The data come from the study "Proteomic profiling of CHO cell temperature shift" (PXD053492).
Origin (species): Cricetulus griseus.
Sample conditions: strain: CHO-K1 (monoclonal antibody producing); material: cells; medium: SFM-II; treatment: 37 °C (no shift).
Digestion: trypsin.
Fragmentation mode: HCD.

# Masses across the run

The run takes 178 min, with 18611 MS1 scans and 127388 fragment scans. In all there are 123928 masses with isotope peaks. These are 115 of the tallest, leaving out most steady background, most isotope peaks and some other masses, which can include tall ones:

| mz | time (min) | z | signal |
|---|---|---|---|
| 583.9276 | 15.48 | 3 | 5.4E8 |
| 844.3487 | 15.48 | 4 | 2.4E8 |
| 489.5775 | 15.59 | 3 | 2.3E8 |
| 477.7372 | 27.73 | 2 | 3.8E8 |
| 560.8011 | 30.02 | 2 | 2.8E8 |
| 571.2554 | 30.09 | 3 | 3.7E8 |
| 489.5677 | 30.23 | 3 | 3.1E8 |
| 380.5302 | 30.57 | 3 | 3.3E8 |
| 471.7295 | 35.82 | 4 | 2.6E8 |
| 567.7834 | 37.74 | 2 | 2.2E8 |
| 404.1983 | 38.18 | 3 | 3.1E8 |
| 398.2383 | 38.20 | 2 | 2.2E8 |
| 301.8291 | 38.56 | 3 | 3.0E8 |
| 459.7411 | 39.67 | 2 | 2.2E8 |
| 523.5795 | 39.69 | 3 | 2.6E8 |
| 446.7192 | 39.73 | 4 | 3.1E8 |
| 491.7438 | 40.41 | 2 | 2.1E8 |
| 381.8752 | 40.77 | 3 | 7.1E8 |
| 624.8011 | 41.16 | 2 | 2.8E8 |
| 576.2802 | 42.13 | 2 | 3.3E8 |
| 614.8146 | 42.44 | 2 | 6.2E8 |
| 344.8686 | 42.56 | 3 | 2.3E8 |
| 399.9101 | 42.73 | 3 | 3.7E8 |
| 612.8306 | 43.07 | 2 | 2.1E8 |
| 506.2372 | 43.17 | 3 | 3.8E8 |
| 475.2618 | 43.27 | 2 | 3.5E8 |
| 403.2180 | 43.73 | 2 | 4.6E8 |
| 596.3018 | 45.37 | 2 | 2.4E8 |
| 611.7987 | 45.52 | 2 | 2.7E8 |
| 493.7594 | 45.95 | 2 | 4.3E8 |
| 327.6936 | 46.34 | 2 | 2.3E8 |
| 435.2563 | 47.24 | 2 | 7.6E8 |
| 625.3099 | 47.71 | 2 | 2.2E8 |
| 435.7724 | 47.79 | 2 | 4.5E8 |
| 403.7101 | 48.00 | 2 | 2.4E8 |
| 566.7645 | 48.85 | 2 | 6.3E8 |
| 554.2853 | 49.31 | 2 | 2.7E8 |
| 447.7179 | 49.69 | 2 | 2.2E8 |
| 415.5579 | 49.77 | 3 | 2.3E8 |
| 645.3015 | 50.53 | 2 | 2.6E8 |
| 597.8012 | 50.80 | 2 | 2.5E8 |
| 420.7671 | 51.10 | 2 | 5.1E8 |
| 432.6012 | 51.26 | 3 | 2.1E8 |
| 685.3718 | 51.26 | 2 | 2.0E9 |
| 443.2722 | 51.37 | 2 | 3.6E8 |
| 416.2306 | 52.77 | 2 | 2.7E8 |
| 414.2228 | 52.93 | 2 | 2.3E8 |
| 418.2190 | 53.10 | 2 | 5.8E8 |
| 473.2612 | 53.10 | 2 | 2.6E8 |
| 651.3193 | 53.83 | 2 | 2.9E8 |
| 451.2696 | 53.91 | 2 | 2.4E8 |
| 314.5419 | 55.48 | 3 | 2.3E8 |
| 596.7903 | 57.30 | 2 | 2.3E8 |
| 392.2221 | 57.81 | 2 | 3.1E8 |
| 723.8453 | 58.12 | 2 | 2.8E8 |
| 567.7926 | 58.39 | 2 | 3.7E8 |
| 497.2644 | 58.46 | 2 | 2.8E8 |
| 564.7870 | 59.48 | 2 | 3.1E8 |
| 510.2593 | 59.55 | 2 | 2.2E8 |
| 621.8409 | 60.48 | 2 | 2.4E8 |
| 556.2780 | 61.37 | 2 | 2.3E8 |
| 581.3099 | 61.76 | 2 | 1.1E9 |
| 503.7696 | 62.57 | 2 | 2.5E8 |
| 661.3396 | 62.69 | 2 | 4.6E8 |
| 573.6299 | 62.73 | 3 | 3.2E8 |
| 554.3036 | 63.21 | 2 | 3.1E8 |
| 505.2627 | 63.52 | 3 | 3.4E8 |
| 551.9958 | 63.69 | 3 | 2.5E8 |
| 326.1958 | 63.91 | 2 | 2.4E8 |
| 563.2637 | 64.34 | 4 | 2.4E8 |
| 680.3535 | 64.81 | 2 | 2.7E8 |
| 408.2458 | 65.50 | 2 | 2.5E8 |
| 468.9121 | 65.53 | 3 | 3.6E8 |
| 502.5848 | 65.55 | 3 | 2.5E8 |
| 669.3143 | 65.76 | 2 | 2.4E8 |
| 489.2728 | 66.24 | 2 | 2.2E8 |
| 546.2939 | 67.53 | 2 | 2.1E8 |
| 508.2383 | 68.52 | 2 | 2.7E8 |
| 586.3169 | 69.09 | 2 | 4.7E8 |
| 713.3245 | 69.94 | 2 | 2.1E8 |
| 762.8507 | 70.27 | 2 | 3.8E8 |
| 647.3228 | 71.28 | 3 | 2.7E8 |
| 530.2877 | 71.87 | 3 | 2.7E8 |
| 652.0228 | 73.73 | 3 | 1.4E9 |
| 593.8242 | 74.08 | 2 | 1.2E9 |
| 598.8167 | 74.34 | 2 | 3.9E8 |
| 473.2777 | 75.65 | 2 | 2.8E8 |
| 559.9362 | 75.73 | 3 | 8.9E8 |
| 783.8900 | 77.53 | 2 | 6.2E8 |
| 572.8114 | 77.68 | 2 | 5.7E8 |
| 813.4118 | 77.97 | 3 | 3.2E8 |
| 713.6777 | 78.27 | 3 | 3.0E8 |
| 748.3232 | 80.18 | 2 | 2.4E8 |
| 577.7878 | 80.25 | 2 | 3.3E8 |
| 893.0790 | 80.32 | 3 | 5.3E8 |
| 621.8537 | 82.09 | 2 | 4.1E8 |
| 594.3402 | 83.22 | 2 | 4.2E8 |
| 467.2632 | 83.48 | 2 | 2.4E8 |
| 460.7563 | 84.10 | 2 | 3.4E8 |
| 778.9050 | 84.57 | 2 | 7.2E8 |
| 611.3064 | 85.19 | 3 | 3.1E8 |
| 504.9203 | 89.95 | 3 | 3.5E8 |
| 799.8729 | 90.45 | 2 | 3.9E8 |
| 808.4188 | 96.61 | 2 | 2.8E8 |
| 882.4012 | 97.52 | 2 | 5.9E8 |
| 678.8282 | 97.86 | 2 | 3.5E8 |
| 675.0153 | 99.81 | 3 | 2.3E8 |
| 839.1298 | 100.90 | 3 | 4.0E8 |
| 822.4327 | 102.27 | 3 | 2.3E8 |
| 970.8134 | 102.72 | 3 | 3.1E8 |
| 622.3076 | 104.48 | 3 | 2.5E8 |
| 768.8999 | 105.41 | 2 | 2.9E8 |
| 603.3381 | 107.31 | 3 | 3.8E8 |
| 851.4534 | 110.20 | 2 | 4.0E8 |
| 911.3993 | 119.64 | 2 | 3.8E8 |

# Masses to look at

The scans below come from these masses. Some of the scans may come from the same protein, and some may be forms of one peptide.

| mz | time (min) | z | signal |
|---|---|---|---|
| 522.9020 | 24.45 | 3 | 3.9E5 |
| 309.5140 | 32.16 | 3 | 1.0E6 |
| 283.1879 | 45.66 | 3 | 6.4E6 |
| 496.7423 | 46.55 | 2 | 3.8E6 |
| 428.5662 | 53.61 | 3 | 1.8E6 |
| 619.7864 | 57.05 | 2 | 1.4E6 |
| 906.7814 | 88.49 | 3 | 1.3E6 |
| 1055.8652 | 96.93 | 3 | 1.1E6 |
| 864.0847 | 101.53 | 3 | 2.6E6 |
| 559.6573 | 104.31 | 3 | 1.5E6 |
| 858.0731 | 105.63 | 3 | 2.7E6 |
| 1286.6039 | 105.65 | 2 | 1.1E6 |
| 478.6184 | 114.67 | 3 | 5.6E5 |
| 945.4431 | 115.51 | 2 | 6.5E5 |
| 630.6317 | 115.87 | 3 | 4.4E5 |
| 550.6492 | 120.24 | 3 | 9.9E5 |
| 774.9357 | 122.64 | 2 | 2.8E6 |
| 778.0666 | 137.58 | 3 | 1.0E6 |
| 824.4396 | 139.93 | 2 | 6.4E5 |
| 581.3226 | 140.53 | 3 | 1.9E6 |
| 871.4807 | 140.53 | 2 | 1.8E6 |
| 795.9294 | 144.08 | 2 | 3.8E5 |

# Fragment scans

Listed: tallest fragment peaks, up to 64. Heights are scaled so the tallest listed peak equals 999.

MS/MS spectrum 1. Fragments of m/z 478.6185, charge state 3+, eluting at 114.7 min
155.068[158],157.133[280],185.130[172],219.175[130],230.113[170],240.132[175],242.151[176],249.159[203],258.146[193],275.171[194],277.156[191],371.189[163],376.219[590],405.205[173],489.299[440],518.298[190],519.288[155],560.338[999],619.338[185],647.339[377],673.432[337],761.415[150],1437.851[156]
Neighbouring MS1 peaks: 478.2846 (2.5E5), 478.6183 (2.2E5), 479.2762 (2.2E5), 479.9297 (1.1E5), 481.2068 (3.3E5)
Peak identities: [(157.13, "IA-CO internal"), (185.13, "IA internal"), (230.11, "TQ internal"), (242.15, "LQ internal"), (249.16, "a(2)"), (258.15, "y(2)-NH3"), (275.17, "y(2)"), (277.16, "b(2)"), (376.22, "y(3)"), (489.30, "y(4)"), (518.30, "b(4)"), (560.34, "y(5)"), (647.34, "b(5)"), (673.43, "y(6)")]
Rank 1: LYLQELIAITQK with an M+1 precursor (confidence 0.99)
From: Proteasome adapter and scaffold protein ECM29 (Ecpas, A0A8C2MRC7)

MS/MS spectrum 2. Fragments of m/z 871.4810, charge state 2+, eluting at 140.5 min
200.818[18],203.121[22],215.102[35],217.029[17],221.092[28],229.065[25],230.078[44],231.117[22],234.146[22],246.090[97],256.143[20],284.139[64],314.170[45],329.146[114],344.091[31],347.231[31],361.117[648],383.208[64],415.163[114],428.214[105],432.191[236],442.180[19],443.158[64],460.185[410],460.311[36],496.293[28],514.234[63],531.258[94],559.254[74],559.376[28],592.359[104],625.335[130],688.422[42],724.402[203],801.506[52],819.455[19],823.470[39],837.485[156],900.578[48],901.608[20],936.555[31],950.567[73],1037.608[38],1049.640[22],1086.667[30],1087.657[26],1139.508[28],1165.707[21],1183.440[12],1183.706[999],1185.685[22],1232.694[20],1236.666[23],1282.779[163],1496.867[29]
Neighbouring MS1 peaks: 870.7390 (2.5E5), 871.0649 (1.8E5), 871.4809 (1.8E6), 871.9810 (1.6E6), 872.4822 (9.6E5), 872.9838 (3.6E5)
Peak identities: [(215.10, "DV internal"), (229.07, "b(2)-NH3"), (230.08, "ND internal"), (234.15, "y(2)"), (246.09, "b(2)"), (256.14, "PW-CO internal"), (284.14, "PW internal"), (314.17, "DVV internal"), (329.15, "NDV internal"), (344.09, "b(3)-NH3"), (347.23, "y(3)"), (361.12, "b(3)"), (383.21, "VPW internal"), (428.21, "NDVV internal"), (432.19, "a(4)"), (442.18, "b(4)-H2O"), (443.16, "b(4)-NH3"), (460.19, "b(4)"), (460.31, "y(4)"), (496.29, "PWVL internal"), (531.26, "a(5)"), (559.25, "b(5)"), (559.38, "y(5)"), (592.36, "y(10)++"), (625.34, "PWVLE internal"), (688.42, "y(6)"), (724.40, "PWVLEV internal"), (801.51, "y(7)"), (900.58, "y(8)"), (1086.67, "y(9)"), (1165.71, "y(10)-H2O"), (1183.71, "y(10)"), (1282.78, "y(11)"), (1496.87, "y(13)")]
Rank 1: MNDVVPWVLEVILSK (confidence 0.99)
From: Proteasome adapter and scaffold protein ECM29 (Ecpas, A0A8C2MRC7)

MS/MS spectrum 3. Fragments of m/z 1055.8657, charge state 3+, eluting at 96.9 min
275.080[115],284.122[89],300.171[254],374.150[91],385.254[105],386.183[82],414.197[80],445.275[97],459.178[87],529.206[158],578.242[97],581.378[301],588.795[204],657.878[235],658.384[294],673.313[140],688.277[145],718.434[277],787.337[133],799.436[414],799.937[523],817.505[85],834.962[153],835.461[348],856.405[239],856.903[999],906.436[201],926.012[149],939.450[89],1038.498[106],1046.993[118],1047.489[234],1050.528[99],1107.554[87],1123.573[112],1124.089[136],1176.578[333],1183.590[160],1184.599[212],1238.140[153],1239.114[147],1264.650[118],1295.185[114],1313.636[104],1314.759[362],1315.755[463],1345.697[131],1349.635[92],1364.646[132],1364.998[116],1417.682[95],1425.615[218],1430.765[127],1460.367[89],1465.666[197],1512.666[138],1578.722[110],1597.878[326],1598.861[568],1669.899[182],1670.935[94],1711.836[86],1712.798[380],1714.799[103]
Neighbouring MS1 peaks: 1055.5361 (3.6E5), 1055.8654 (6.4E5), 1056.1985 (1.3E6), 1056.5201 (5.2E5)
Peak identities: none
Rank 1: not identified

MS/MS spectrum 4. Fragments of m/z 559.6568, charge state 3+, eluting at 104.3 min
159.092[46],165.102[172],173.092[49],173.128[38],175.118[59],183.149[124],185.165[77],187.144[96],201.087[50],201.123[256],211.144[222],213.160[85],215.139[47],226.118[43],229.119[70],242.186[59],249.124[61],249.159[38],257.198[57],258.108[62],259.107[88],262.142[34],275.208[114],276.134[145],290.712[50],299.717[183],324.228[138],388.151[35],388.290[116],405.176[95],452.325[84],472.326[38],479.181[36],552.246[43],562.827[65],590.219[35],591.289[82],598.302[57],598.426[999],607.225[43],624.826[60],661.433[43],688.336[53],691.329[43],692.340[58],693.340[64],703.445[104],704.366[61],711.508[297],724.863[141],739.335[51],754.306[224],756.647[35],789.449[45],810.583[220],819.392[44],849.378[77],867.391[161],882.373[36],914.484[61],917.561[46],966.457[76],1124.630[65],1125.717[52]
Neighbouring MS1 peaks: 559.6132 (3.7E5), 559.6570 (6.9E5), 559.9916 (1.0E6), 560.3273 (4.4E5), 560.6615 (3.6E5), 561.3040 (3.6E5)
Peak identities: [(183.15, "IP-CO internal"), (185.17, "IV-CO internal"), (201.12, "DI-CO internal"), (211.14, "IP internal"), (213.16, "IV internal"), (229.12, "DI internal"), (242.19, "IK internal"), (257.20, "y(2)-H2O"), (258.11, "QE internal"), (259.11, "b(2)-NH3"), (275.21, "y(2)"), (276.13, "b(2)"), (299.72, "y(5)++"), (324.23, "IPL internal"), (388.15, "b(3)-NH3"), (388.29, "y(3)"), (405.18, "b(3)"), (452.33, "PLIK internal"), (552.25, "b(4)"), (598.43, "y(5)"), (711.51, "y(6)"), (754.31, "b(6)"), (810.58, "y(7)"), (849.38, "b(7)-H2O"), (867.39, "b(7)"), (966.46, "b(8)"), (1125.72, "y(10)")]
Rank 1: FQEFSDIVIPLIKK (confidence 0.99)
From: Proteasome adapter and scaffold protein ECM29 (Ecpas, A0A8C2MRC7)

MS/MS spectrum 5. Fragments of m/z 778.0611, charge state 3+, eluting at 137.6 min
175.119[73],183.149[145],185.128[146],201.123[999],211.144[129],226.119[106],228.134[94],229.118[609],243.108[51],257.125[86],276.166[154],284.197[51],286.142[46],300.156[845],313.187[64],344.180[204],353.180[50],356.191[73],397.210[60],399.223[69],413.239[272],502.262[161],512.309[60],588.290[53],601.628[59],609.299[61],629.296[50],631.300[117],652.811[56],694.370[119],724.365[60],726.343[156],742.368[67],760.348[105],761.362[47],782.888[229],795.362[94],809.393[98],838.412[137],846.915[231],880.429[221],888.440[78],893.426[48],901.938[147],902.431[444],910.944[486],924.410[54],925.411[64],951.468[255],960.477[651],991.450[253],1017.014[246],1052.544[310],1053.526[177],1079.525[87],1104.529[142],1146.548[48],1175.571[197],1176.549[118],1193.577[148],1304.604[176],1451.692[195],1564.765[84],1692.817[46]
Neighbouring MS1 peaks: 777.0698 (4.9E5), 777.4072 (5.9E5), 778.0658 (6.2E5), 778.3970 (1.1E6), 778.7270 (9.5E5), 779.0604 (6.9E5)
Peak identities: [(175.12, "y(1)"), (185.13, "IA internal"), (201.12, "a(2)"), (228.13, "VQ internal"), (229.12, "b(2)"), (257.13, "QQ internal"), (276.17, "y(2)"), (284.20, "ALV internal"), (300.16, "b(3)"), (356.19, "VQQ internal"), (413.24, "b(4)"), (502.26, "y(4)"), (512.31, "b(5)"), (588.29, "y(10)++"), (631.30, "y(5)"), (652.81, "y(11)++"), (726.34, "y(12)++"), (760.35, "y(6)"), (782.89, "y(13)++"), (838.41, "y(14)-NH3++"), (846.92, "y(14)++"), (888.44, "y(7)"), (901.94, "y(15)-H2O++"), (902.43, "y(15)-NH3++"), (910.94, "y(15)++"), (951.47, "y(16)-H2O++"), (960.48, "y(16)++"), (991.45, "y(8)"), (1017.01, "y(17)++"), (1052.54, "y(18)++"), (1079.53, "b(19)++"), (1104.53, "y(9)"), (1175.57, "y(10)"), (1304.60, "y(11)"), (1451.69, "y(12)"), (1564.77, "y(13)"), (1692.82, "y(14)")]
Rank 1: DIALVQQLFEALCKEEPETR (confidence 0.99)
From: Proteasome adapter and scaffold protein ECM29 (Ecpas, A0A8C2MRC7)

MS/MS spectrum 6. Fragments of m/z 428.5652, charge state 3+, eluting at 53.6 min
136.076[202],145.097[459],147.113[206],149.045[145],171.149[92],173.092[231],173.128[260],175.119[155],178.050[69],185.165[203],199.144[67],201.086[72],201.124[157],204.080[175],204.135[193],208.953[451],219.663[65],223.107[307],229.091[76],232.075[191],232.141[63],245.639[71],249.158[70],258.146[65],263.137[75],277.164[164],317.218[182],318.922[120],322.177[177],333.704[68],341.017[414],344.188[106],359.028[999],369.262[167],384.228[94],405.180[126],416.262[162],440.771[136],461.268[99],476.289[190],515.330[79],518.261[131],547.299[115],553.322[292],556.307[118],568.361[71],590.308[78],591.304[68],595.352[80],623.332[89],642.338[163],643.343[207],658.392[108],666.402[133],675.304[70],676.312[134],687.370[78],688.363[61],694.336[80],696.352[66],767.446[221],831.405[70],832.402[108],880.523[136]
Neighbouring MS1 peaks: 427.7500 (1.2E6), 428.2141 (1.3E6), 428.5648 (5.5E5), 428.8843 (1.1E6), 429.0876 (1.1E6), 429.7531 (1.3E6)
Peak identities: [(145.10, "a(2)"), (173.09, "b(2)"), (175.12, "y(1)"), (232.14, "y(2)"), (277.16, "y(5)++"), (333.70, "y(6)++"), (384.23, "y(7)++"), (416.26, "y(4)"), (440.77, "y(8)++"), (476.29, "y(9)++"), (547.30, "y(10)-H2O++"), (553.32, "y(5)"), (556.31, "y(10)++"), (666.40, "y(6)"), (767.45, "y(7)"), (880.52, "y(8)")]
Rank 1: TAC(+57.02)ALTIHAIGR (confidence 0.99)
From: Proteasome adapter and scaffold protein ECM29 (Ecpas, A0A8C2MRC7)
Apparently also in the isolation window: LRVPEPEGLGSK, 3+, precursor 427.91. Ions: y(1) 147.11, b(3) 369.26, y(5) 461.27, b(5) 595.35, y(7) 687.37

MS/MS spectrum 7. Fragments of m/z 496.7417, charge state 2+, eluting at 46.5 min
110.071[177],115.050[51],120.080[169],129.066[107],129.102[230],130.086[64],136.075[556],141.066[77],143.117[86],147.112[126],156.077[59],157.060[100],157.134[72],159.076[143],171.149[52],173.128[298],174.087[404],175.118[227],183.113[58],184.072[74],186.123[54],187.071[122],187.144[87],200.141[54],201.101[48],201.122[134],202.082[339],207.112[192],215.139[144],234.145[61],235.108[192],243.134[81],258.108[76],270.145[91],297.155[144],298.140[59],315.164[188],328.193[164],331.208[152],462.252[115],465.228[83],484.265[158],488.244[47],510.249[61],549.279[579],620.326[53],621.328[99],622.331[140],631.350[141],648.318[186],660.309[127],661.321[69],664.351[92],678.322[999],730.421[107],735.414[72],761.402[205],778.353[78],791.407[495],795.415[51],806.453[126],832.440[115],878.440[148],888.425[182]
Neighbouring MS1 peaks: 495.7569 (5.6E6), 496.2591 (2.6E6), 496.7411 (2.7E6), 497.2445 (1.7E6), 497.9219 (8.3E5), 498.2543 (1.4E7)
Peak identities: [(173.13, "SL-CO internal"), (174.09, "a(2)"), (175.12, "y(1)"), (183.11, "SL-H2O internal"), (184.07, "b(2)-H2O"), (201.12, "SL internal"), (202.08, "b(2)"), (215.14, "LE-CO internal"), (243.13, "LE internal"), (297.16, "b(3)-H2O"), (298.14, "b(3)-NH3"), (315.16, "b(3)"), (331.21, "y(3)"), (462.25, "y(4)"), (549.28, "y(5)"), (660.31, "y(6)-H2O"), (678.32, "y(6)"), (791.41, "y(7)"), (878.44, "y(8)")]
Rank 1: NSLESMGVR (confidence 0.99)
From: Proteasome adapter and scaffold protein ECM29 (Ecpas, A0A8C2MRC7)

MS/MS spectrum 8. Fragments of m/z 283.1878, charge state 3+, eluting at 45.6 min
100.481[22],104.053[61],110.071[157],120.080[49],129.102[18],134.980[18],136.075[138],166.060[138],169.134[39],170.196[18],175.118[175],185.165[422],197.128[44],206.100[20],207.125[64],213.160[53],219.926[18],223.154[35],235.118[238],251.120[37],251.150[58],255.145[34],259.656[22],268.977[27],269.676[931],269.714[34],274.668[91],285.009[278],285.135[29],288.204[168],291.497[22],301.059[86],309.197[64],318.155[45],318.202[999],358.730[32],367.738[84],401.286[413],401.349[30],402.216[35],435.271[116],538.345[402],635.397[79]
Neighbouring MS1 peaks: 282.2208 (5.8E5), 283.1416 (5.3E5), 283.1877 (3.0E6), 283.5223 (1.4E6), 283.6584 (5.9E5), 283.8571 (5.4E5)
Peak identities: [(110.07, "imm H"), (169.13, "VP-CO internal"), (175.12, "y(1)"), (185.17, "a(2)"), (197.13, "VP internal"), (207.13, "PH-CO internal"), (213.16, "b(2)"), (223.15, "HL-CO internal"), (235.12, "PH internal"), (251.15, "HL internal"), (269.68, "y(4)++"), (288.20, "y(2)"), (318.20, "y(5)++"), (367.74, "y(6)++"), (401.29, "y(3)"), (538.35, "y(4)"), (635.40, "y(5)")]
Rank 1: IVPHLLR (confidence 0.99)
From: Proteasome adapter and scaffold protein ECM29 (Ecpas, A0A8C2MRC7)

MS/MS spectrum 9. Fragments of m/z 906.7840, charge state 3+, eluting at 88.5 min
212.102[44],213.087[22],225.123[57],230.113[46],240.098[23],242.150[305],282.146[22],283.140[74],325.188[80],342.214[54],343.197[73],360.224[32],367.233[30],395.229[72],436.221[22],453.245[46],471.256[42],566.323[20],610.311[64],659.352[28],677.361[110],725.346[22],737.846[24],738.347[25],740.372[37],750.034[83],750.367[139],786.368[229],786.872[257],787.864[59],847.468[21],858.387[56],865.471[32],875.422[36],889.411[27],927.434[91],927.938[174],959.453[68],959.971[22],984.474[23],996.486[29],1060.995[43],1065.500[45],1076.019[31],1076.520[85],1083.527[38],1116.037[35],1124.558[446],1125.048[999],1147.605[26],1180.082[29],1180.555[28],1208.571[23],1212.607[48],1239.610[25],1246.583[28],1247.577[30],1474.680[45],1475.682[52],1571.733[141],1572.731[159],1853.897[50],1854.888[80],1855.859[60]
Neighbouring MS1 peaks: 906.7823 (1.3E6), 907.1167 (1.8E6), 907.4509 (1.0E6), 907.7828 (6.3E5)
Peak identities: [(225.12, "b(2)-NH3"), (242.15, "b(2)"), (282.15, "PPS internal"), (283.14, "PGQ internal"), (325.19, "b(3)-H2O"), (343.20, "b(3)"), (395.23, "PPSL internal"), (453.25, "b(4)-H2O"), (471.26, "b(4)"), (610.31, "y(4)"), (725.35, "y(5)"), (737.85, "y(12)++"), (738.35, "y(12)++ isotope"), (786.37, "y(13)++"), (786.87, "y(13)++ isotope"), (847.47, "b(8)-H2O"), (865.47, "b(8)"), (927.43, "y(16)++"), (927.94, "y(16)++ isotope"), (996.49, "y(8)"), (1065.50, "y(9)-H2O"), (1076.02, "y(19)++"), (1083.53, "y(9)"), (1116.04, "y(20)-NH3++"), (1124.56, "y(20)++"), (1147.61, "b(11)"), (1246.58, "y(10)"), (1247.58, "y(10) isotope"), (1474.68, "y(12)"), (1475.68, "y(12) isotope"), (1571.73, "y(13)"), (1572.73, "y(13) isotope")]
Rank 1: LQTQPPSLPGQPPMYSGTIDC(+57.02)FRK (confidence 0.99)
From: cAMP-dependent protein kinase type II-alpha regulatory subunit (H671_4g13289, A0A061I570)

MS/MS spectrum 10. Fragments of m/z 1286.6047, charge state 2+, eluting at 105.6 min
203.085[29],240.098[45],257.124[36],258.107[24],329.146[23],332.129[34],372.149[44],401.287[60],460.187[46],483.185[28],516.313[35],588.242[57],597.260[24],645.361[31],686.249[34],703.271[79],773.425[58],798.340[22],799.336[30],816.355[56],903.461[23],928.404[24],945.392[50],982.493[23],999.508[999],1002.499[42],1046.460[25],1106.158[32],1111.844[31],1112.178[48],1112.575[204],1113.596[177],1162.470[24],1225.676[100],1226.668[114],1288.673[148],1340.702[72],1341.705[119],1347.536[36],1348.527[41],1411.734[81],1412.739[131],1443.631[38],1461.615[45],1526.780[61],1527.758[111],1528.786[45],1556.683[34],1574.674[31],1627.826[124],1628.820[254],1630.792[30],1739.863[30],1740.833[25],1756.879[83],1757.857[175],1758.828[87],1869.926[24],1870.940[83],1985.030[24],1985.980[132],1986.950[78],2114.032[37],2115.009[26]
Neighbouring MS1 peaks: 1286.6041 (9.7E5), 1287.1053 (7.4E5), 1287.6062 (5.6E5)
Peak identities: [(203.09, "b(2)"), (240.10, "EQ-H2O internal"), (257.12, "QQ internal"), (258.11, "EQ internal"), (329.15, "AEQ internal"), (332.13, "b(3)"), (372.15, "QQD internal"), (401.29, "y(3)"), (460.19, "b(4)"), (516.31, "y(4)"), (588.24, "b(5)"), (645.36, "y(5)"), (686.25, "b(6)-NH3"), (703.27, "b(6)"), (773.43, "y(6)"), (798.34, "b(7)-H2O"), (799.34, "b(7)-NH3"), (816.36, "b(7)"), (945.39, "b(8)"), (982.49, "y(8)-NH3"), (999.51, "y(8)"), (1046.46, "b(9)"), (1112.58, "y(9)"), (1225.68, "y(10)"), (1340.70, "y(11)"), (1347.54, "b(12)"), (1411.73, "y(12)"), (1412.74, "y(12) isotope"), (1526.78, "y(13)"), (1556.68, "b(14)-NH3"), (1627.83, "y(14)"), (1739.86, "y(15)-NH3"), (1756.88, "y(15)"), (1869.93, "y(16)")]
Rank 1: MAEQQDLETDADLLPEQEDLIR (confidence 0.99)
From: Proteasome adapter and scaffold protein ECM29 (Ecpas, A0A8C2MRC7)

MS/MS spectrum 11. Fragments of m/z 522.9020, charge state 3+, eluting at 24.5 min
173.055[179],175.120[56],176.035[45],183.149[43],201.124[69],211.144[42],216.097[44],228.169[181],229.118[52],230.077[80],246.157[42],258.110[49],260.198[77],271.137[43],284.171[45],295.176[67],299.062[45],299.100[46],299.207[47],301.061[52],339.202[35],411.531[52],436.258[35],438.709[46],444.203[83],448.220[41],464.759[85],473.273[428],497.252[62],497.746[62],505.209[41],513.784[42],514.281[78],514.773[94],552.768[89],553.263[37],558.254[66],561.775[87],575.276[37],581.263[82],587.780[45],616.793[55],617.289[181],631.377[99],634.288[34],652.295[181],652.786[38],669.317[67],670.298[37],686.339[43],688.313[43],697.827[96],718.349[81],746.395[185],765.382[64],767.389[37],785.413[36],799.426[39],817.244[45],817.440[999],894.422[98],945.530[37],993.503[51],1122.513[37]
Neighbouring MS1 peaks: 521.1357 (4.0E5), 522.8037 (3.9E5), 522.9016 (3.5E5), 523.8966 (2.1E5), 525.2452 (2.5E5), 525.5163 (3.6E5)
Peak identities: [(173.06, "b(2)"), (230.08, "b(3)"), (284.17, "y(2)"), (299.10, "b(4)-H2O"), (438.71, "y(7)-H2O++"), (444.20, "y(3)"), (497.25, "y(8)++"), (552.77, "y(9)-H2O++"), (553.26, "y(9)-NH3++"), (561.78, "y(9)++"), (581.26, "y(4)"), (616.79, "y(10)-H2O++"), (617.29, "y(10)-NH3++"), (652.30, "y(5)"), (669.32, "y(11)++"), (697.83, "y(12)++"), (765.38, "y(6)"), (894.42, "y(7)")]
Rank 1: DGGSQEVEIAHC(+57.02)HK (confidence 0.99)
From: cAMP-dependent protein kinase type II-alpha regulatory subunit (H671_4g13289, A0A061I570)
Apparently also in the isolation window: VKADTNGVIK, 2+, precursor 522.81. Ions: b(2) 228.17, y(2) 260.20, b(3) 299.21, y(6) 631.38, b(8) 785.41, y(8) 817.44, y(9) 945.53

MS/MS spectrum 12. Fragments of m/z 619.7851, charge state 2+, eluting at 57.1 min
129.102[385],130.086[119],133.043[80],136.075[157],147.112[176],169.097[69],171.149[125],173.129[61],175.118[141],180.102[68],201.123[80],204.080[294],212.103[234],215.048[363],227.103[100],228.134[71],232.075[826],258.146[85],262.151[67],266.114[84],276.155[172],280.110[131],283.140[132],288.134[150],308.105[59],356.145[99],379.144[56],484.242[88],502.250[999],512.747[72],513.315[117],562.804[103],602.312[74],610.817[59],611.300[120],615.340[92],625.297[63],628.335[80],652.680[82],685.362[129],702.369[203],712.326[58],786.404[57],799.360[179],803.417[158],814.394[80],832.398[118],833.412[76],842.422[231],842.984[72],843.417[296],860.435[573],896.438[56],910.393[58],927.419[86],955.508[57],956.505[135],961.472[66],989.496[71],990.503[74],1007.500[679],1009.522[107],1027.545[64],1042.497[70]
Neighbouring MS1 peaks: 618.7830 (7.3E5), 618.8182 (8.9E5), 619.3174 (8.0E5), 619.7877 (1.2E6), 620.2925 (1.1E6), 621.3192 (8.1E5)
Peak identities: [(129.10, "y(1)-H2O"), (130.09, "y(1)-NH3"), (133.04, "imm C(cam)"), (147.11, "y(1)"), (173.13, "SL-CO internal"), (201.12, "SL internal"), (204.08, "a(2)"), (227.10, "PE internal"), (232.08, "b(2)"), (258.15, "y(2)-H2O"), (276.16, "y(2)"), (280.11, "C(+57.02)F-CO internal"), (308.11, "C(+57.02)F internal"), (356.15, "PEE internal"), (379.14, "b(3)"), (484.24, "y(4)-H2O"), (502.25, "y(4)"), (615.34, "y(5)"), (702.37, "y(6)"), (803.42, "y(7)"), (842.42, "y(8)-H2O"), (843.42, "y(8)-NH3"), (860.44, "y(8)"), (989.50, "y(9)-H2O"), (990.50, "y(9)-H2O isotope"), (1007.50, "y(9)")]
Rank 1: AC(+57.02)FGTSLPEEK (confidence 0.99)
From: Succinate dehydrogenase assembly factor 3 (Sdhaf3, A0A8C2LYZ5)

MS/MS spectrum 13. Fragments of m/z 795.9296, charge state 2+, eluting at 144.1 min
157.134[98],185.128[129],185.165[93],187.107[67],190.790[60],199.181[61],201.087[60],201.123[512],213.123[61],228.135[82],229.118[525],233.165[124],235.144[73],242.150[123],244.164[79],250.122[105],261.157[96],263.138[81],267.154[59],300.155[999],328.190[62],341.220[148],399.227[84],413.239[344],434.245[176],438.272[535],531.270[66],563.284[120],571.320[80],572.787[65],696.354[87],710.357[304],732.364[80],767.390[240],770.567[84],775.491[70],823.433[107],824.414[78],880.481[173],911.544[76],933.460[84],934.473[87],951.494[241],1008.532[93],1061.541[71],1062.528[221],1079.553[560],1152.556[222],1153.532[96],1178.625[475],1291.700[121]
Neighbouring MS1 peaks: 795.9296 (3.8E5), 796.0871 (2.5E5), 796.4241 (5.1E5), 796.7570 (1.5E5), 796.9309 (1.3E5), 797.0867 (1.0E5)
Against scan 5, the neutral mass is about 741.32 Da lighter. Recurring here: that scan's b(2), b(3) and b(4). Moved by the same mass: that scan's y(10) to 434.25 (y(4) here), y(11) to 563.28 (y(5) here), y(13) to 823.43 (y(7) here), y(14) to 951.49 (y(8) here).
Peak identities: [(157.13, "IA-CO internal"), (185.13, "IA internal"), (201.09, "EA internal"), (201.12, "a(2)"), (228.14, "VQ internal"), (229.12, "b(2)"), (233.17, "LF-CO internal"), (242.15, "QL internal"), (250.12, "y(2)"), (261.16, "LF internal"), (300.16, "b(3)"), (341.22, "LVQ internal"), (413.24, "b(4)"), (434.25, "y(4)"), (531.27, "y(9)-H2O++"), (563.28, "y(5)"), (710.36, "y(6)"), (823.43, "y(7)"), (934.47, "y(8)-NH3"), (951.49, "y(8)"), (1061.54, "y(9)-H2O"), (1062.53, "y(9)-NH3"), (1079.55, "y(9)"), (1178.63, "y(10)"), (1291.70, "y(11)")]
Rank 1: DIALVQQLFEALCK (confidence 0.99)
From: Proteasome adapter and scaffold protein ECM29 (Ecpas, A0A8C2MRC7)

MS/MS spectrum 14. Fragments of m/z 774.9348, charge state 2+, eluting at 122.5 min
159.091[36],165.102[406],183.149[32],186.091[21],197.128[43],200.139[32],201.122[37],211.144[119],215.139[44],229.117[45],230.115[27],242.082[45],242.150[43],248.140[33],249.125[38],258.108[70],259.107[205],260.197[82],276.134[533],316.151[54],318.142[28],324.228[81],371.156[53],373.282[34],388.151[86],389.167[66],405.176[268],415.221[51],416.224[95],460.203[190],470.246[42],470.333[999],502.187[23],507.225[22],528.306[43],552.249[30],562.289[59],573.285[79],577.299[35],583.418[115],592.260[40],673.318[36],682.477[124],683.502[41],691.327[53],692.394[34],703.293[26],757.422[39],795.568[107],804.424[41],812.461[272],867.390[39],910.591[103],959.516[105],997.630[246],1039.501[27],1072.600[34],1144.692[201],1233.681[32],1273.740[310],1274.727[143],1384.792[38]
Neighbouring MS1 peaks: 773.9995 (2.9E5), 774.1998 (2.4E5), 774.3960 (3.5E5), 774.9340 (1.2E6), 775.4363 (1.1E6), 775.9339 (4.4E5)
Compared with scan 4, this peptide measures about 128.09 Da lighter. Shared peaks include that scan's b(2), b(3), b(4) and b(7). Shifted by that mass: scan 4's y(3) to 260.20 (y(2) here), y(5) to 470.33 (y(4) here), y(6) to 583.42 (y(5) here), y(7) to 682.48 (y(6) here), y(10) to 997.63 (y(9) here).
Peak identities: [(183.15, "IP-CO internal"), (201.12, "DI-CO internal"), (211.14, "IP internal"), (229.12, "DI internal"), (230.12, "QE-CO internal"), (248.14, "a(2)"), (258.11, "QE internal"), (259.11, "b(2)-NH3"), (260.20, "y(2)"), (276.13, "b(2)"), (316.15, "SDI internal"), (324.23, "IPL internal"), (373.28, "y(3)"), (388.15, "b(3)-NH3"), (405.18, "b(3)"), (415.22, "SDIV internal"), (470.33, "y(4)"), (552.25, "b(4)"), (583.42, "y(5)"), (682.48, "y(6)"), (692.39, "y(12)-H2O++"), (795.57, "y(7)"), (867.39, "b(7)"), (910.59, "y(8)"), (997.63, "y(9)"), (1144.69, "y(10)"), (1273.74, "y(11)")]
Rank 1: FQEFSDIVIPLIK (confidence 0.99)
From: Proteasome adapter and scaffold protein ECM29 (Ecpas, A0A8C2MRC7)

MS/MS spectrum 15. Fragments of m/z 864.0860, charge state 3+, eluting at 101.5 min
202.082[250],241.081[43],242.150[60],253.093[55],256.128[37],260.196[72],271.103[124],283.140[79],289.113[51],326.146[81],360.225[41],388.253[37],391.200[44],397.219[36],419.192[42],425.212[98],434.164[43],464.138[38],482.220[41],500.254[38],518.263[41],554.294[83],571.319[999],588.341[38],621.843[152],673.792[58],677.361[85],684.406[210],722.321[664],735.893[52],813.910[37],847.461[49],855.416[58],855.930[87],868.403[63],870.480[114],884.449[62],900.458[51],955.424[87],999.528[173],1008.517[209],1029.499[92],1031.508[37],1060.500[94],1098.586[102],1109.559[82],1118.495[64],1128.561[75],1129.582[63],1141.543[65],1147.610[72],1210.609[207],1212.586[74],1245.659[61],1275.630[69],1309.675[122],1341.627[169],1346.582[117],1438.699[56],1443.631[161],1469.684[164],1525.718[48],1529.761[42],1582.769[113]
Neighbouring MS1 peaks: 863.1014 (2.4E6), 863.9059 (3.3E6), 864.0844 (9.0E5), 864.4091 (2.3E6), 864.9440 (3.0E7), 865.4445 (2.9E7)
Against scan 9, the neutral mass is about 128.09 Da lighter. The peaks in common include that scan's b(2) and b(11). Moved by the same mass: that scan's y(4) to 482.22 (y(3) here), y(8) to 868.40 (y(7) here), y(9) to 955.42 (y(8) here), y(10) to 1118.50 (y(9) here), y(12) to 1346.58 (y(11) here).
Peak identities: [(242.15, "b(2)"), (283.14, "PGQ internal"), (482.22, "y(3)"), (673.79, "y(11)++"), (722.32, "y(12)++"), (847.46, "b(8)-H2O"), (868.40, "y(7)"), (955.42, "y(8)"), (1060.50, "y(19)++"), (1118.50, "y(9)"), (1129.58, "b(11)-H2O"), (1147.61, "b(11)"), (1346.58, "y(11)"), (1443.63, "y(12)")]
Rank 1: LQTQPPSLPGQPPMYSGTIDC(+57.02)FR (confidence 0.90)
From: cAMP-dependent protein kinase type II-alpha regulatory subunit (H671_4g13289, A0A061I570)

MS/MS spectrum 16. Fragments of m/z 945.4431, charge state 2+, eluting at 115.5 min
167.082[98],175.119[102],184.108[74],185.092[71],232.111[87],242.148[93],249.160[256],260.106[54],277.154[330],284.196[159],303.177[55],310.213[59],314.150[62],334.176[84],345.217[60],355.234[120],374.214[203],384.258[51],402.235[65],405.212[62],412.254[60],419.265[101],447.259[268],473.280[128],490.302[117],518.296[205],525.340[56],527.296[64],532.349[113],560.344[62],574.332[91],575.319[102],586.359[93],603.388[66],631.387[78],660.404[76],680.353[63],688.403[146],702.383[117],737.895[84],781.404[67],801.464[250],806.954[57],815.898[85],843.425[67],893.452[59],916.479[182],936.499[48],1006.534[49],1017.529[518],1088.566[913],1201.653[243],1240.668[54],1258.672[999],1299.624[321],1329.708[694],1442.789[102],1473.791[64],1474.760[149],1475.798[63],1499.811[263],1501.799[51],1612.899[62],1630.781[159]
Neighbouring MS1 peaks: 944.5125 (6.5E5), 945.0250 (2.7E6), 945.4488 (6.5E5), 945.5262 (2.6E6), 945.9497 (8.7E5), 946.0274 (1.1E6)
Peak identities: [(232.11, "a(2)"), (260.11, "b(2)"), (680.35, "y(5)"), (815.90, "y(13)++"), (843.43, "y(6)"), (1299.62, "y(10)"), (1630.78, "y(13)")]
Rank 1: QMPSFPEMVYYIQEK (confidence 0.90)
From: Proteasome adapter and scaffold protein ECM29 (Ecpas, A0A8C2MRC7)
Apparently also in the isolation window: LYIGLAGLATDVQTVAQR, 2+, precursor 945.03. Ions: y(1) 175.12, b(2) 277.15, y(2) 303.18, y(3) 374.21, b(4) 447.26, y(4) 473.28, b(5) 560.34, y(5) 574.33, b(7) 688.40, y(6) 702.38, y(8) 916.48, y(9) 1017.53, y(10) 1088.57, y(11) 1201.65, y(12) 1258.67, y(13) 1329.71, y(14) 1442.79, y(15) 1499.81, y(16) 1612.90

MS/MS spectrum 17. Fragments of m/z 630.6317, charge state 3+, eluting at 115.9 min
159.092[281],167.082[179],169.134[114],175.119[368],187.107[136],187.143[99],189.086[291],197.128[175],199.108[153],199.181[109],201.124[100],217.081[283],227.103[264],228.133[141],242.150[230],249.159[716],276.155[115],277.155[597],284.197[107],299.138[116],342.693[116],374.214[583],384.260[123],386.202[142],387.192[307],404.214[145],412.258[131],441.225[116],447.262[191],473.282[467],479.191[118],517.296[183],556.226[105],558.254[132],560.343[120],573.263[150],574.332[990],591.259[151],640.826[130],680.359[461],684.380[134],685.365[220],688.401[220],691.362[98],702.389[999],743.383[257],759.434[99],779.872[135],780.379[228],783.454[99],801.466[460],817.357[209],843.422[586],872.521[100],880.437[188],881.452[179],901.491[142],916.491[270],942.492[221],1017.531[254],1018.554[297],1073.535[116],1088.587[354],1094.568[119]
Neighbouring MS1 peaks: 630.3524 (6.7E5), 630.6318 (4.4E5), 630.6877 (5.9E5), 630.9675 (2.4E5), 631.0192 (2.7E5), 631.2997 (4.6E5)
Peak identities: [(276.16, "y(2)"), (386.20, "y(3)-H2O"), (387.19, "y(3)-NH3"), (404.21, "y(3)"), (517.30, "y(4)"), (591.26, "b(5)"), (680.36, "y(5)"), (817.36, "b(7)"), (843.42, "y(6)"), (942.49, "y(7)"), (1073.54, "y(8)")]
Rank 1: QMPSFPEMVYYIQEK (confidence 0.99)
From: Proteasome adapter and scaffold protein ECM29 (Ecpas, A0A8C2MRC7)
Apparently also in the isolation window: LYIGLAGLATDVQTVAQR, 3+, precursor 630.35. Ions: y(1) 175.12, b(2) 277.16, y(3) 374.21, b(4) 447.26, y(4) 473.28, b(5) 560.34, y(5) 574.33, b(7) 688.40, y(6) 702.39, b(9) 872.52, y(9) 1017.53

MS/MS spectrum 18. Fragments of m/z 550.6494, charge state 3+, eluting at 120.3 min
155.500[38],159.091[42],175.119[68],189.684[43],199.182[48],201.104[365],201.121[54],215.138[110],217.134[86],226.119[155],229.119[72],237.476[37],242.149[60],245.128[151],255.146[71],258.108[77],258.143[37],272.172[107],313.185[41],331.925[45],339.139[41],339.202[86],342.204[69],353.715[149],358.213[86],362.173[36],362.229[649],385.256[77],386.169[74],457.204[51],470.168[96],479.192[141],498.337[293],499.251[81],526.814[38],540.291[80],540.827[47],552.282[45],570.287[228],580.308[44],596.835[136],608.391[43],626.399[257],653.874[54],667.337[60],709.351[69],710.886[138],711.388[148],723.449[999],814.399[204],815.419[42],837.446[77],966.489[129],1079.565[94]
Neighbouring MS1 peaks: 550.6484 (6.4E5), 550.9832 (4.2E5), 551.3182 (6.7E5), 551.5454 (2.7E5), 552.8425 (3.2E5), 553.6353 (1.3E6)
Peak identities: [(175.12, "y(1)"), (217.13, "PF-CO internal"), (226.12, "PQ internal"), (242.15, "QL internal"), (245.13, "PF internal"), (255.15, "y(2)-NH3"), (258.11, "b(3)"), (272.17, "y(2)"), (313.19, "QLA internal"), (339.20, "LPQ internal"), (353.72, "y(6)-NH3++"), (358.21, "PFL internal"), (362.23, "y(6)++"), (385.26, "y(3)"), (386.17, "b(4)"), (498.34, "y(4)"), (499.25, "b(5)"), (540.83, "y(9)++"), (552.28, "b(6)-H2O"), (570.29, "b(6)"), (626.40, "y(5)"), (667.34, "b(7)"), (723.45, "y(6)"), (814.40, "b(8)")]
Rank 1: AGEQLAPFLPQLIPR (confidence 0.99)
From: Proteasome adapter and scaffold protein ECM29 (Ecpas, A0A8C2MRC7)

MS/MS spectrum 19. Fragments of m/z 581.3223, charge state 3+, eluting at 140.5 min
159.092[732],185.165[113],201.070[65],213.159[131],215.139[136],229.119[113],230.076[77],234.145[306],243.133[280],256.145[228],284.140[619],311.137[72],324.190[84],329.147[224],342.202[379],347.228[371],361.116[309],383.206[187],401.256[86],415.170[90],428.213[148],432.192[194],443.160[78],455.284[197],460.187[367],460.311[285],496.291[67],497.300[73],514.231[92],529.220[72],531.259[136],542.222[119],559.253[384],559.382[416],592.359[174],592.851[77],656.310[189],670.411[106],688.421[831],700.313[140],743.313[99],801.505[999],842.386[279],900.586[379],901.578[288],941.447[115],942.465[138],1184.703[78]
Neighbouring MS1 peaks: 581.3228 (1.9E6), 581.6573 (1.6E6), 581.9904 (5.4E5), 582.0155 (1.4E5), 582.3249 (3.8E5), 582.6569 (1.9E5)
The same neutral mass as scan 2, at another charge and at about the same time. The peaks in common include that scan's y(2), y(3), y(4), y(5), y(6), y(7), y(8) and y(10)++.
Peak identities: [(159.09, "imm W"), (185.17, "VL-CO internal"), (213.16, "VL internal"), (215.14, "LE-CO internal"), (229.12, "EV internal"), (230.08, "ND internal"), (234.15, "y(2)"), (243.13, "LE internal"), (256.15, "PW-CO internal"), (284.14, "PW internal"), (324.19, "VLE-H2O internal"), (329.15, "NDV internal"), (342.20, "VLE internal"), (347.23, "y(3)"), (361.12, "b(3)"), (383.21, "VPW internal"), (401.26, "y(7)++"), (428.21, "NDVV internal"), (432.19, "a(4)"), (443.16, "b(4)-NH3"), (455.28, "LEVI internal"), (460.19, "b(4)"), (460.31, "y(4)"), (496.29, "PWVL internal"), (531.26, "a(5)"), (542.22, "b(5)-NH3"), (559.25, "b(5)"), (559.38, "y(5)"), (592.36, "y(10)++"), (656.31, "b(6)"), (670.41, "y(6)-H2O"), (688.42, "y(6)"), (801.51, "y(7)"), (842.39, "b(7)"), (900.59, "y(8)"), (941.45, "b(8)")]
Rank 1: MNDVVPWVLEVILSK (confidence 0.99)
From: Proteasome adapter and scaffold protein ECM29 (Ecpas, A0A8C2MRC7)

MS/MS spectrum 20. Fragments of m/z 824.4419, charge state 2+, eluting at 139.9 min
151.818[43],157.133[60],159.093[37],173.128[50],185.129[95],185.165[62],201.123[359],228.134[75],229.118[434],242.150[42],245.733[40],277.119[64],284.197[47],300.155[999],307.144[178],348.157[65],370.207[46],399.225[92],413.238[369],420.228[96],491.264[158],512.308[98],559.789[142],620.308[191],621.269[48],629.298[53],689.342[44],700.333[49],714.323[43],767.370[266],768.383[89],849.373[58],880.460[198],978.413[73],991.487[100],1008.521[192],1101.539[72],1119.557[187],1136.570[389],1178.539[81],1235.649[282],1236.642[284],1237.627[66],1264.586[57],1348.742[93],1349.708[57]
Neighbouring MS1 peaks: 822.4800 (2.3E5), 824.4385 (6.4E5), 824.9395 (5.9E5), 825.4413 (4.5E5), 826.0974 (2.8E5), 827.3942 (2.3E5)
Compared with scan 13, this peptide measures about 57.02 Da heavier. The peaks in common include scan 13's b(2), b(3) and b(4). Moved by the same mass: scan 13's y(2) to 307.14, y(4) to 491.26, y(5) to 620.31, y(6) to 767.37, y(7) to 880.46.
Peak identities: [(157.13, "IA-CO internal"), (185.13, "IA internal"), (201.12, "a(2)"), (228.13, "VQ internal"), (229.12, "b(2)"), (242.15, "QL internal"), (277.12, "FE internal"), (284.20, "ALV internal"), (300.16, "b(3)"), (307.14, "y(2)"), (348.16, "FEA internal"), (370.21, "QQL internal"), (413.24, "b(4)"), (420.23, "y(3)"), (491.26, "y(4)"), (512.31, "b(5)"), (559.79, "y(9)-H2O++"), (620.31, "y(5)"), (767.37, "y(6)"), (880.46, "y(7)"), (991.49, "y(8)-NH3"), (1008.52, "y(8)"), (1119.56, "y(9)-NH3"), (1136.57, "y(9)"), (1235.65, "y(10)"), (1236.64, "y(10) isotope"), (1348.74, "y(11)")]
Rank 1: DIALVQQLFEALC(+57.02)K (confidence 0.99)
From: Proteasome adapter and scaffold protein ECM29 (Ecpas, A0A8C2MRC7)
Apparently also in the isolation window: VNINTALVEDIISLEEVGEEMR, 3+, precursor 825.09. Ions: y(5) 621.27, y(7) 849.37, y(8) 978.41, y(10) 1178.54

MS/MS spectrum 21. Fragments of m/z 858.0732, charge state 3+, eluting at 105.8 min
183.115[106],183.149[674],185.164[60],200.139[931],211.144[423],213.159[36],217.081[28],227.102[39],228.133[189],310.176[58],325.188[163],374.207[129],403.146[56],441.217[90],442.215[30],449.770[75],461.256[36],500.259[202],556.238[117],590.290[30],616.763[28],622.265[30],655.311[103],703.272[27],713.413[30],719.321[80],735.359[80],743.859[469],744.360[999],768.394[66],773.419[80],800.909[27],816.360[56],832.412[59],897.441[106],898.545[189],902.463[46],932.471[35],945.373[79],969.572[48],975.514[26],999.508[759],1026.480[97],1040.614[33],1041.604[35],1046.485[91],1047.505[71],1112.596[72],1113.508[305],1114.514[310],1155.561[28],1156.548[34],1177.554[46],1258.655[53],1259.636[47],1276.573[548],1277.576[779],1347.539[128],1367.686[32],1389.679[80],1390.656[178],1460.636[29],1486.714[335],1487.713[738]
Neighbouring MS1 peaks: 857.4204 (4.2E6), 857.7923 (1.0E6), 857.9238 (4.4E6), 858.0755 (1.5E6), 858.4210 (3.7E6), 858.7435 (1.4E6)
The same neutral mass as scan 10, in a different charge state and at about the same time. Shared peaks include scan 10's b(6), b(7), b(12), y(6), y(8) and y(9).
Peak identities: [(500.26, "y(8)++"), (703.27, "b(6)"), (773.42, "y(6)"), (816.36, "b(7)"), (902.46, "y(7)"), (999.51, "y(8)"), (1112.60, "y(9)"), (1347.54, "b(12)"), (1460.64, "b(13)")]
Rank 1: MAEQQDLETDADLLPEQEDLIR (confidence 0.90)
From: Proteasome adapter and scaffold protein ECM29 (Ecpas, A0A8C2MRC7)
Apparently also in the isolation window: NLPIYSEEIVDMYK, 2+, precursor 857.42. Ions: b(2) 228.13, y(2) 310.18, b(3) 325.19, y(3) 441.22, y(5) 655.31, y(6) 768.39, y(7) 897.44, y(8) 1026.48, y(9) 1113.51, y(10) 1276.57, y(12) 1486.71

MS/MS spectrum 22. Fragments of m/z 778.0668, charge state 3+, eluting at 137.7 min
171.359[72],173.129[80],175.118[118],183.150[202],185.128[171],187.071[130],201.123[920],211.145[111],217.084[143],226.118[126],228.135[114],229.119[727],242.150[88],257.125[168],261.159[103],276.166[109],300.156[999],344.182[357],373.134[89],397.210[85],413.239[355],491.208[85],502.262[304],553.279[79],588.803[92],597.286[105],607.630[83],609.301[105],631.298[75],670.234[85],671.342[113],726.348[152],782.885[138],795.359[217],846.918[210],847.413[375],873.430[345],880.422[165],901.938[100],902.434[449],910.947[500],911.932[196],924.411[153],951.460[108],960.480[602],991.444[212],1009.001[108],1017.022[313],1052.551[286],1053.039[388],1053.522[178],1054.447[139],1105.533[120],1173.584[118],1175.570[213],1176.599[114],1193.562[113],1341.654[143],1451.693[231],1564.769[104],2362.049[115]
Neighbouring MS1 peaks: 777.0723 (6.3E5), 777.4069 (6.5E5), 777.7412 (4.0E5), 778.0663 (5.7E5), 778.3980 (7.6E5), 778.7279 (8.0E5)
Same precursor as scan 5 and at about the same time. The peaks in common include that scan's y(12)++, y(13), y(13)++, y(14)++, y(15)++, y(16)++, y(17)++ and y(18)++.
Peak identities: [(175.12, "y(1)"), (185.13, "IA internal"), (201.12, "a(2)"), (228.14, "VQ internal"), (229.12, "b(2)"), (242.15, "QL internal"), (257.13, "QQ internal"), (261.16, "LF internal"), (276.17, "y(2)"), (300.16, "b(3)"), (413.24, "b(4)"), (502.26, "y(4)"), (631.30, "y(5)"), (726.35, "y(12)++"), (782.89, "y(13)++"), (846.92, "y(14)++"), (847.41, "y(14)++ isotope"), (901.94, "y(15)-H2O++"), (902.43, "y(15)-NH3++"), (910.95, "y(15)++"), (960.48, "y(16)++"), (991.44, "y(8)"), (1017.02, "y(17)++"), (1052.55, "y(18)++"), (1175.57, "y(10)"), (1451.69, "y(12)"), (1564.77, "y(13)")]
Rank 1: DIALVQQLFEALCKEEPETR (confidence 0.99)
From: Proteasome adapter and scaffold protein ECM29 (Ecpas, A0A8C2MRC7)

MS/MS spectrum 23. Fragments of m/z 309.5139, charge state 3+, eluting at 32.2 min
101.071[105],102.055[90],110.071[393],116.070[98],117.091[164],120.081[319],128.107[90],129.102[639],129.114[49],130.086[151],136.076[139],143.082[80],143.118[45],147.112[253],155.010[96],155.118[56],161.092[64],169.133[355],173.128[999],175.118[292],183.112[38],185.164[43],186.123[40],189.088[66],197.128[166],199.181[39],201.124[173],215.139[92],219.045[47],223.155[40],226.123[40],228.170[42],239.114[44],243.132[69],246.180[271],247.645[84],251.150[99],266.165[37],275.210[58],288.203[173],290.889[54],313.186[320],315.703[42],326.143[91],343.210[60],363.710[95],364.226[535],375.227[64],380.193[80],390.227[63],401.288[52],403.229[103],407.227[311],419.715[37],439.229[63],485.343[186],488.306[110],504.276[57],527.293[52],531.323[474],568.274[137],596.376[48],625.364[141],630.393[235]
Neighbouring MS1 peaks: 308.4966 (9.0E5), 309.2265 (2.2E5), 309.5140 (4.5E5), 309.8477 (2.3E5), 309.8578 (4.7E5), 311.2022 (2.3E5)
Peak identities: [(102.06, "imm E"), (110.07, "imm H"), (129.10, "y(1)-H2O"), (130.09, "y(1)-NH3"), (147.11, "y(1)"), (173.13, "a(2)"), (183.11, "b(2)-H2O"), (201.12, "b(2)"), (228.17, "y(2)-H2O"), (246.18, "y(2)"), (313.19, "y(5)++"), (326.14, "STH internal"), (363.71, "y(6)++"), (375.23, "y(3)"), (380.19, "HIE internal"), (407.23, "y(7)++"), (439.23, "b(4)"), (488.31, "y(4)"), (625.36, "y(5)")]
Rank 1: LSTHIEVK (confidence 0.99)
From: Proteasome adapter and scaffold protein ECM29 (Ecpas, A0A8C2MRC7)

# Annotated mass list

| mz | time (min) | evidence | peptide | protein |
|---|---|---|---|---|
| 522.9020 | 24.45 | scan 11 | DGGSQEVEIAHC(+57.02)HK | cAMP-dependent protein kinase type II-alpha regulatory subunit (A0A061I570) |
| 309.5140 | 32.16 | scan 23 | LSTHIEVK | Ecpas |
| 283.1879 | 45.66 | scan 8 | IVPHLLR | Ecpas |
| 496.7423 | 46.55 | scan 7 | NSLESMGVR | Ecpas |
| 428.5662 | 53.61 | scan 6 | TAC(+57.02)ALTIHAIGR | Ecpas |
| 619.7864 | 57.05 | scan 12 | AC(+57.02)FGTSLPEEK | Sdhaf3 |
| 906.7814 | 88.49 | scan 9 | LQTQPPSLPGQPPMYSGTIDC(+57.02)FRK | cAMP-dependent protein kinase type II-alpha regulatory subunit (A0A061I570) |
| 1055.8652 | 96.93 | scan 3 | not assigned | - |
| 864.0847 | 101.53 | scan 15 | LQTQPPSLPGQPPMYSGTIDC(+57.02)FR | cAMP-dependent protein kinase type II-alpha regulatory subunit (A0A061I570) |
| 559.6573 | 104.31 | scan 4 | FQEFSDIVIPLIKK | Ecpas |
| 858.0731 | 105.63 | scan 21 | MAEQQDLETDADLLPEQEDLIR | Ecpas |
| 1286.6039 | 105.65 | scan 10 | MAEQQDLETDADLLPEQEDLIR | Ecpas |
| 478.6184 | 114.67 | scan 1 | LYLQELIAITQK with an M+1 precursor | Ecpas |
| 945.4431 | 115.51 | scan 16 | QMPSFPEMVYYIQEK | Ecpas |
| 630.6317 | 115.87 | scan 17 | QMPSFPEMVYYIQEK | Ecpas |
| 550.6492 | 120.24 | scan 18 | AGEQLAPFLPQLIPR | Ecpas |
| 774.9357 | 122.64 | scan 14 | FQEFSDIVIPLIK | Ecpas |
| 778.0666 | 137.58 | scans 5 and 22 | DIALVQQLFEALCKEEPETR | Ecpas |
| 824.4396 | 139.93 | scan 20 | DIALVQQLFEALC(+57.02)K | Ecpas |
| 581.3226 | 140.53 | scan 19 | MNDVVPWVLEVILSK | Ecpas |
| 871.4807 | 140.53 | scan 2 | MNDVVPWVLEVILSK | Ecpas |
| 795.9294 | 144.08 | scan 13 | DIALVQQLFEALCK | Ecpas |

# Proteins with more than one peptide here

- Scans 1, 2, 4, 5, 6, 7, 8, 10, 13, 14, 16, 17, 18, 19, 20, 21, 22 and 23: 13 peptides of Proteasome adapter and scaffold protein ECM29 (Ecpas, A0A8C2MRC7). These scans cover residues 331-337, 431-450, 547-561, 765-786, 929-943, 967-974, 1106-1120, 1451-1462, 1517-1528 and 1645-1667 of its 1839 residues.
- Scans 9, 11 and 15: 3 peptides of cAMP-dependent protein kinase type II-alpha regulatory subunit (H671_4g13289, A0A061I570). These scans cover residues 38-61 and 540-553 of its 625 residues.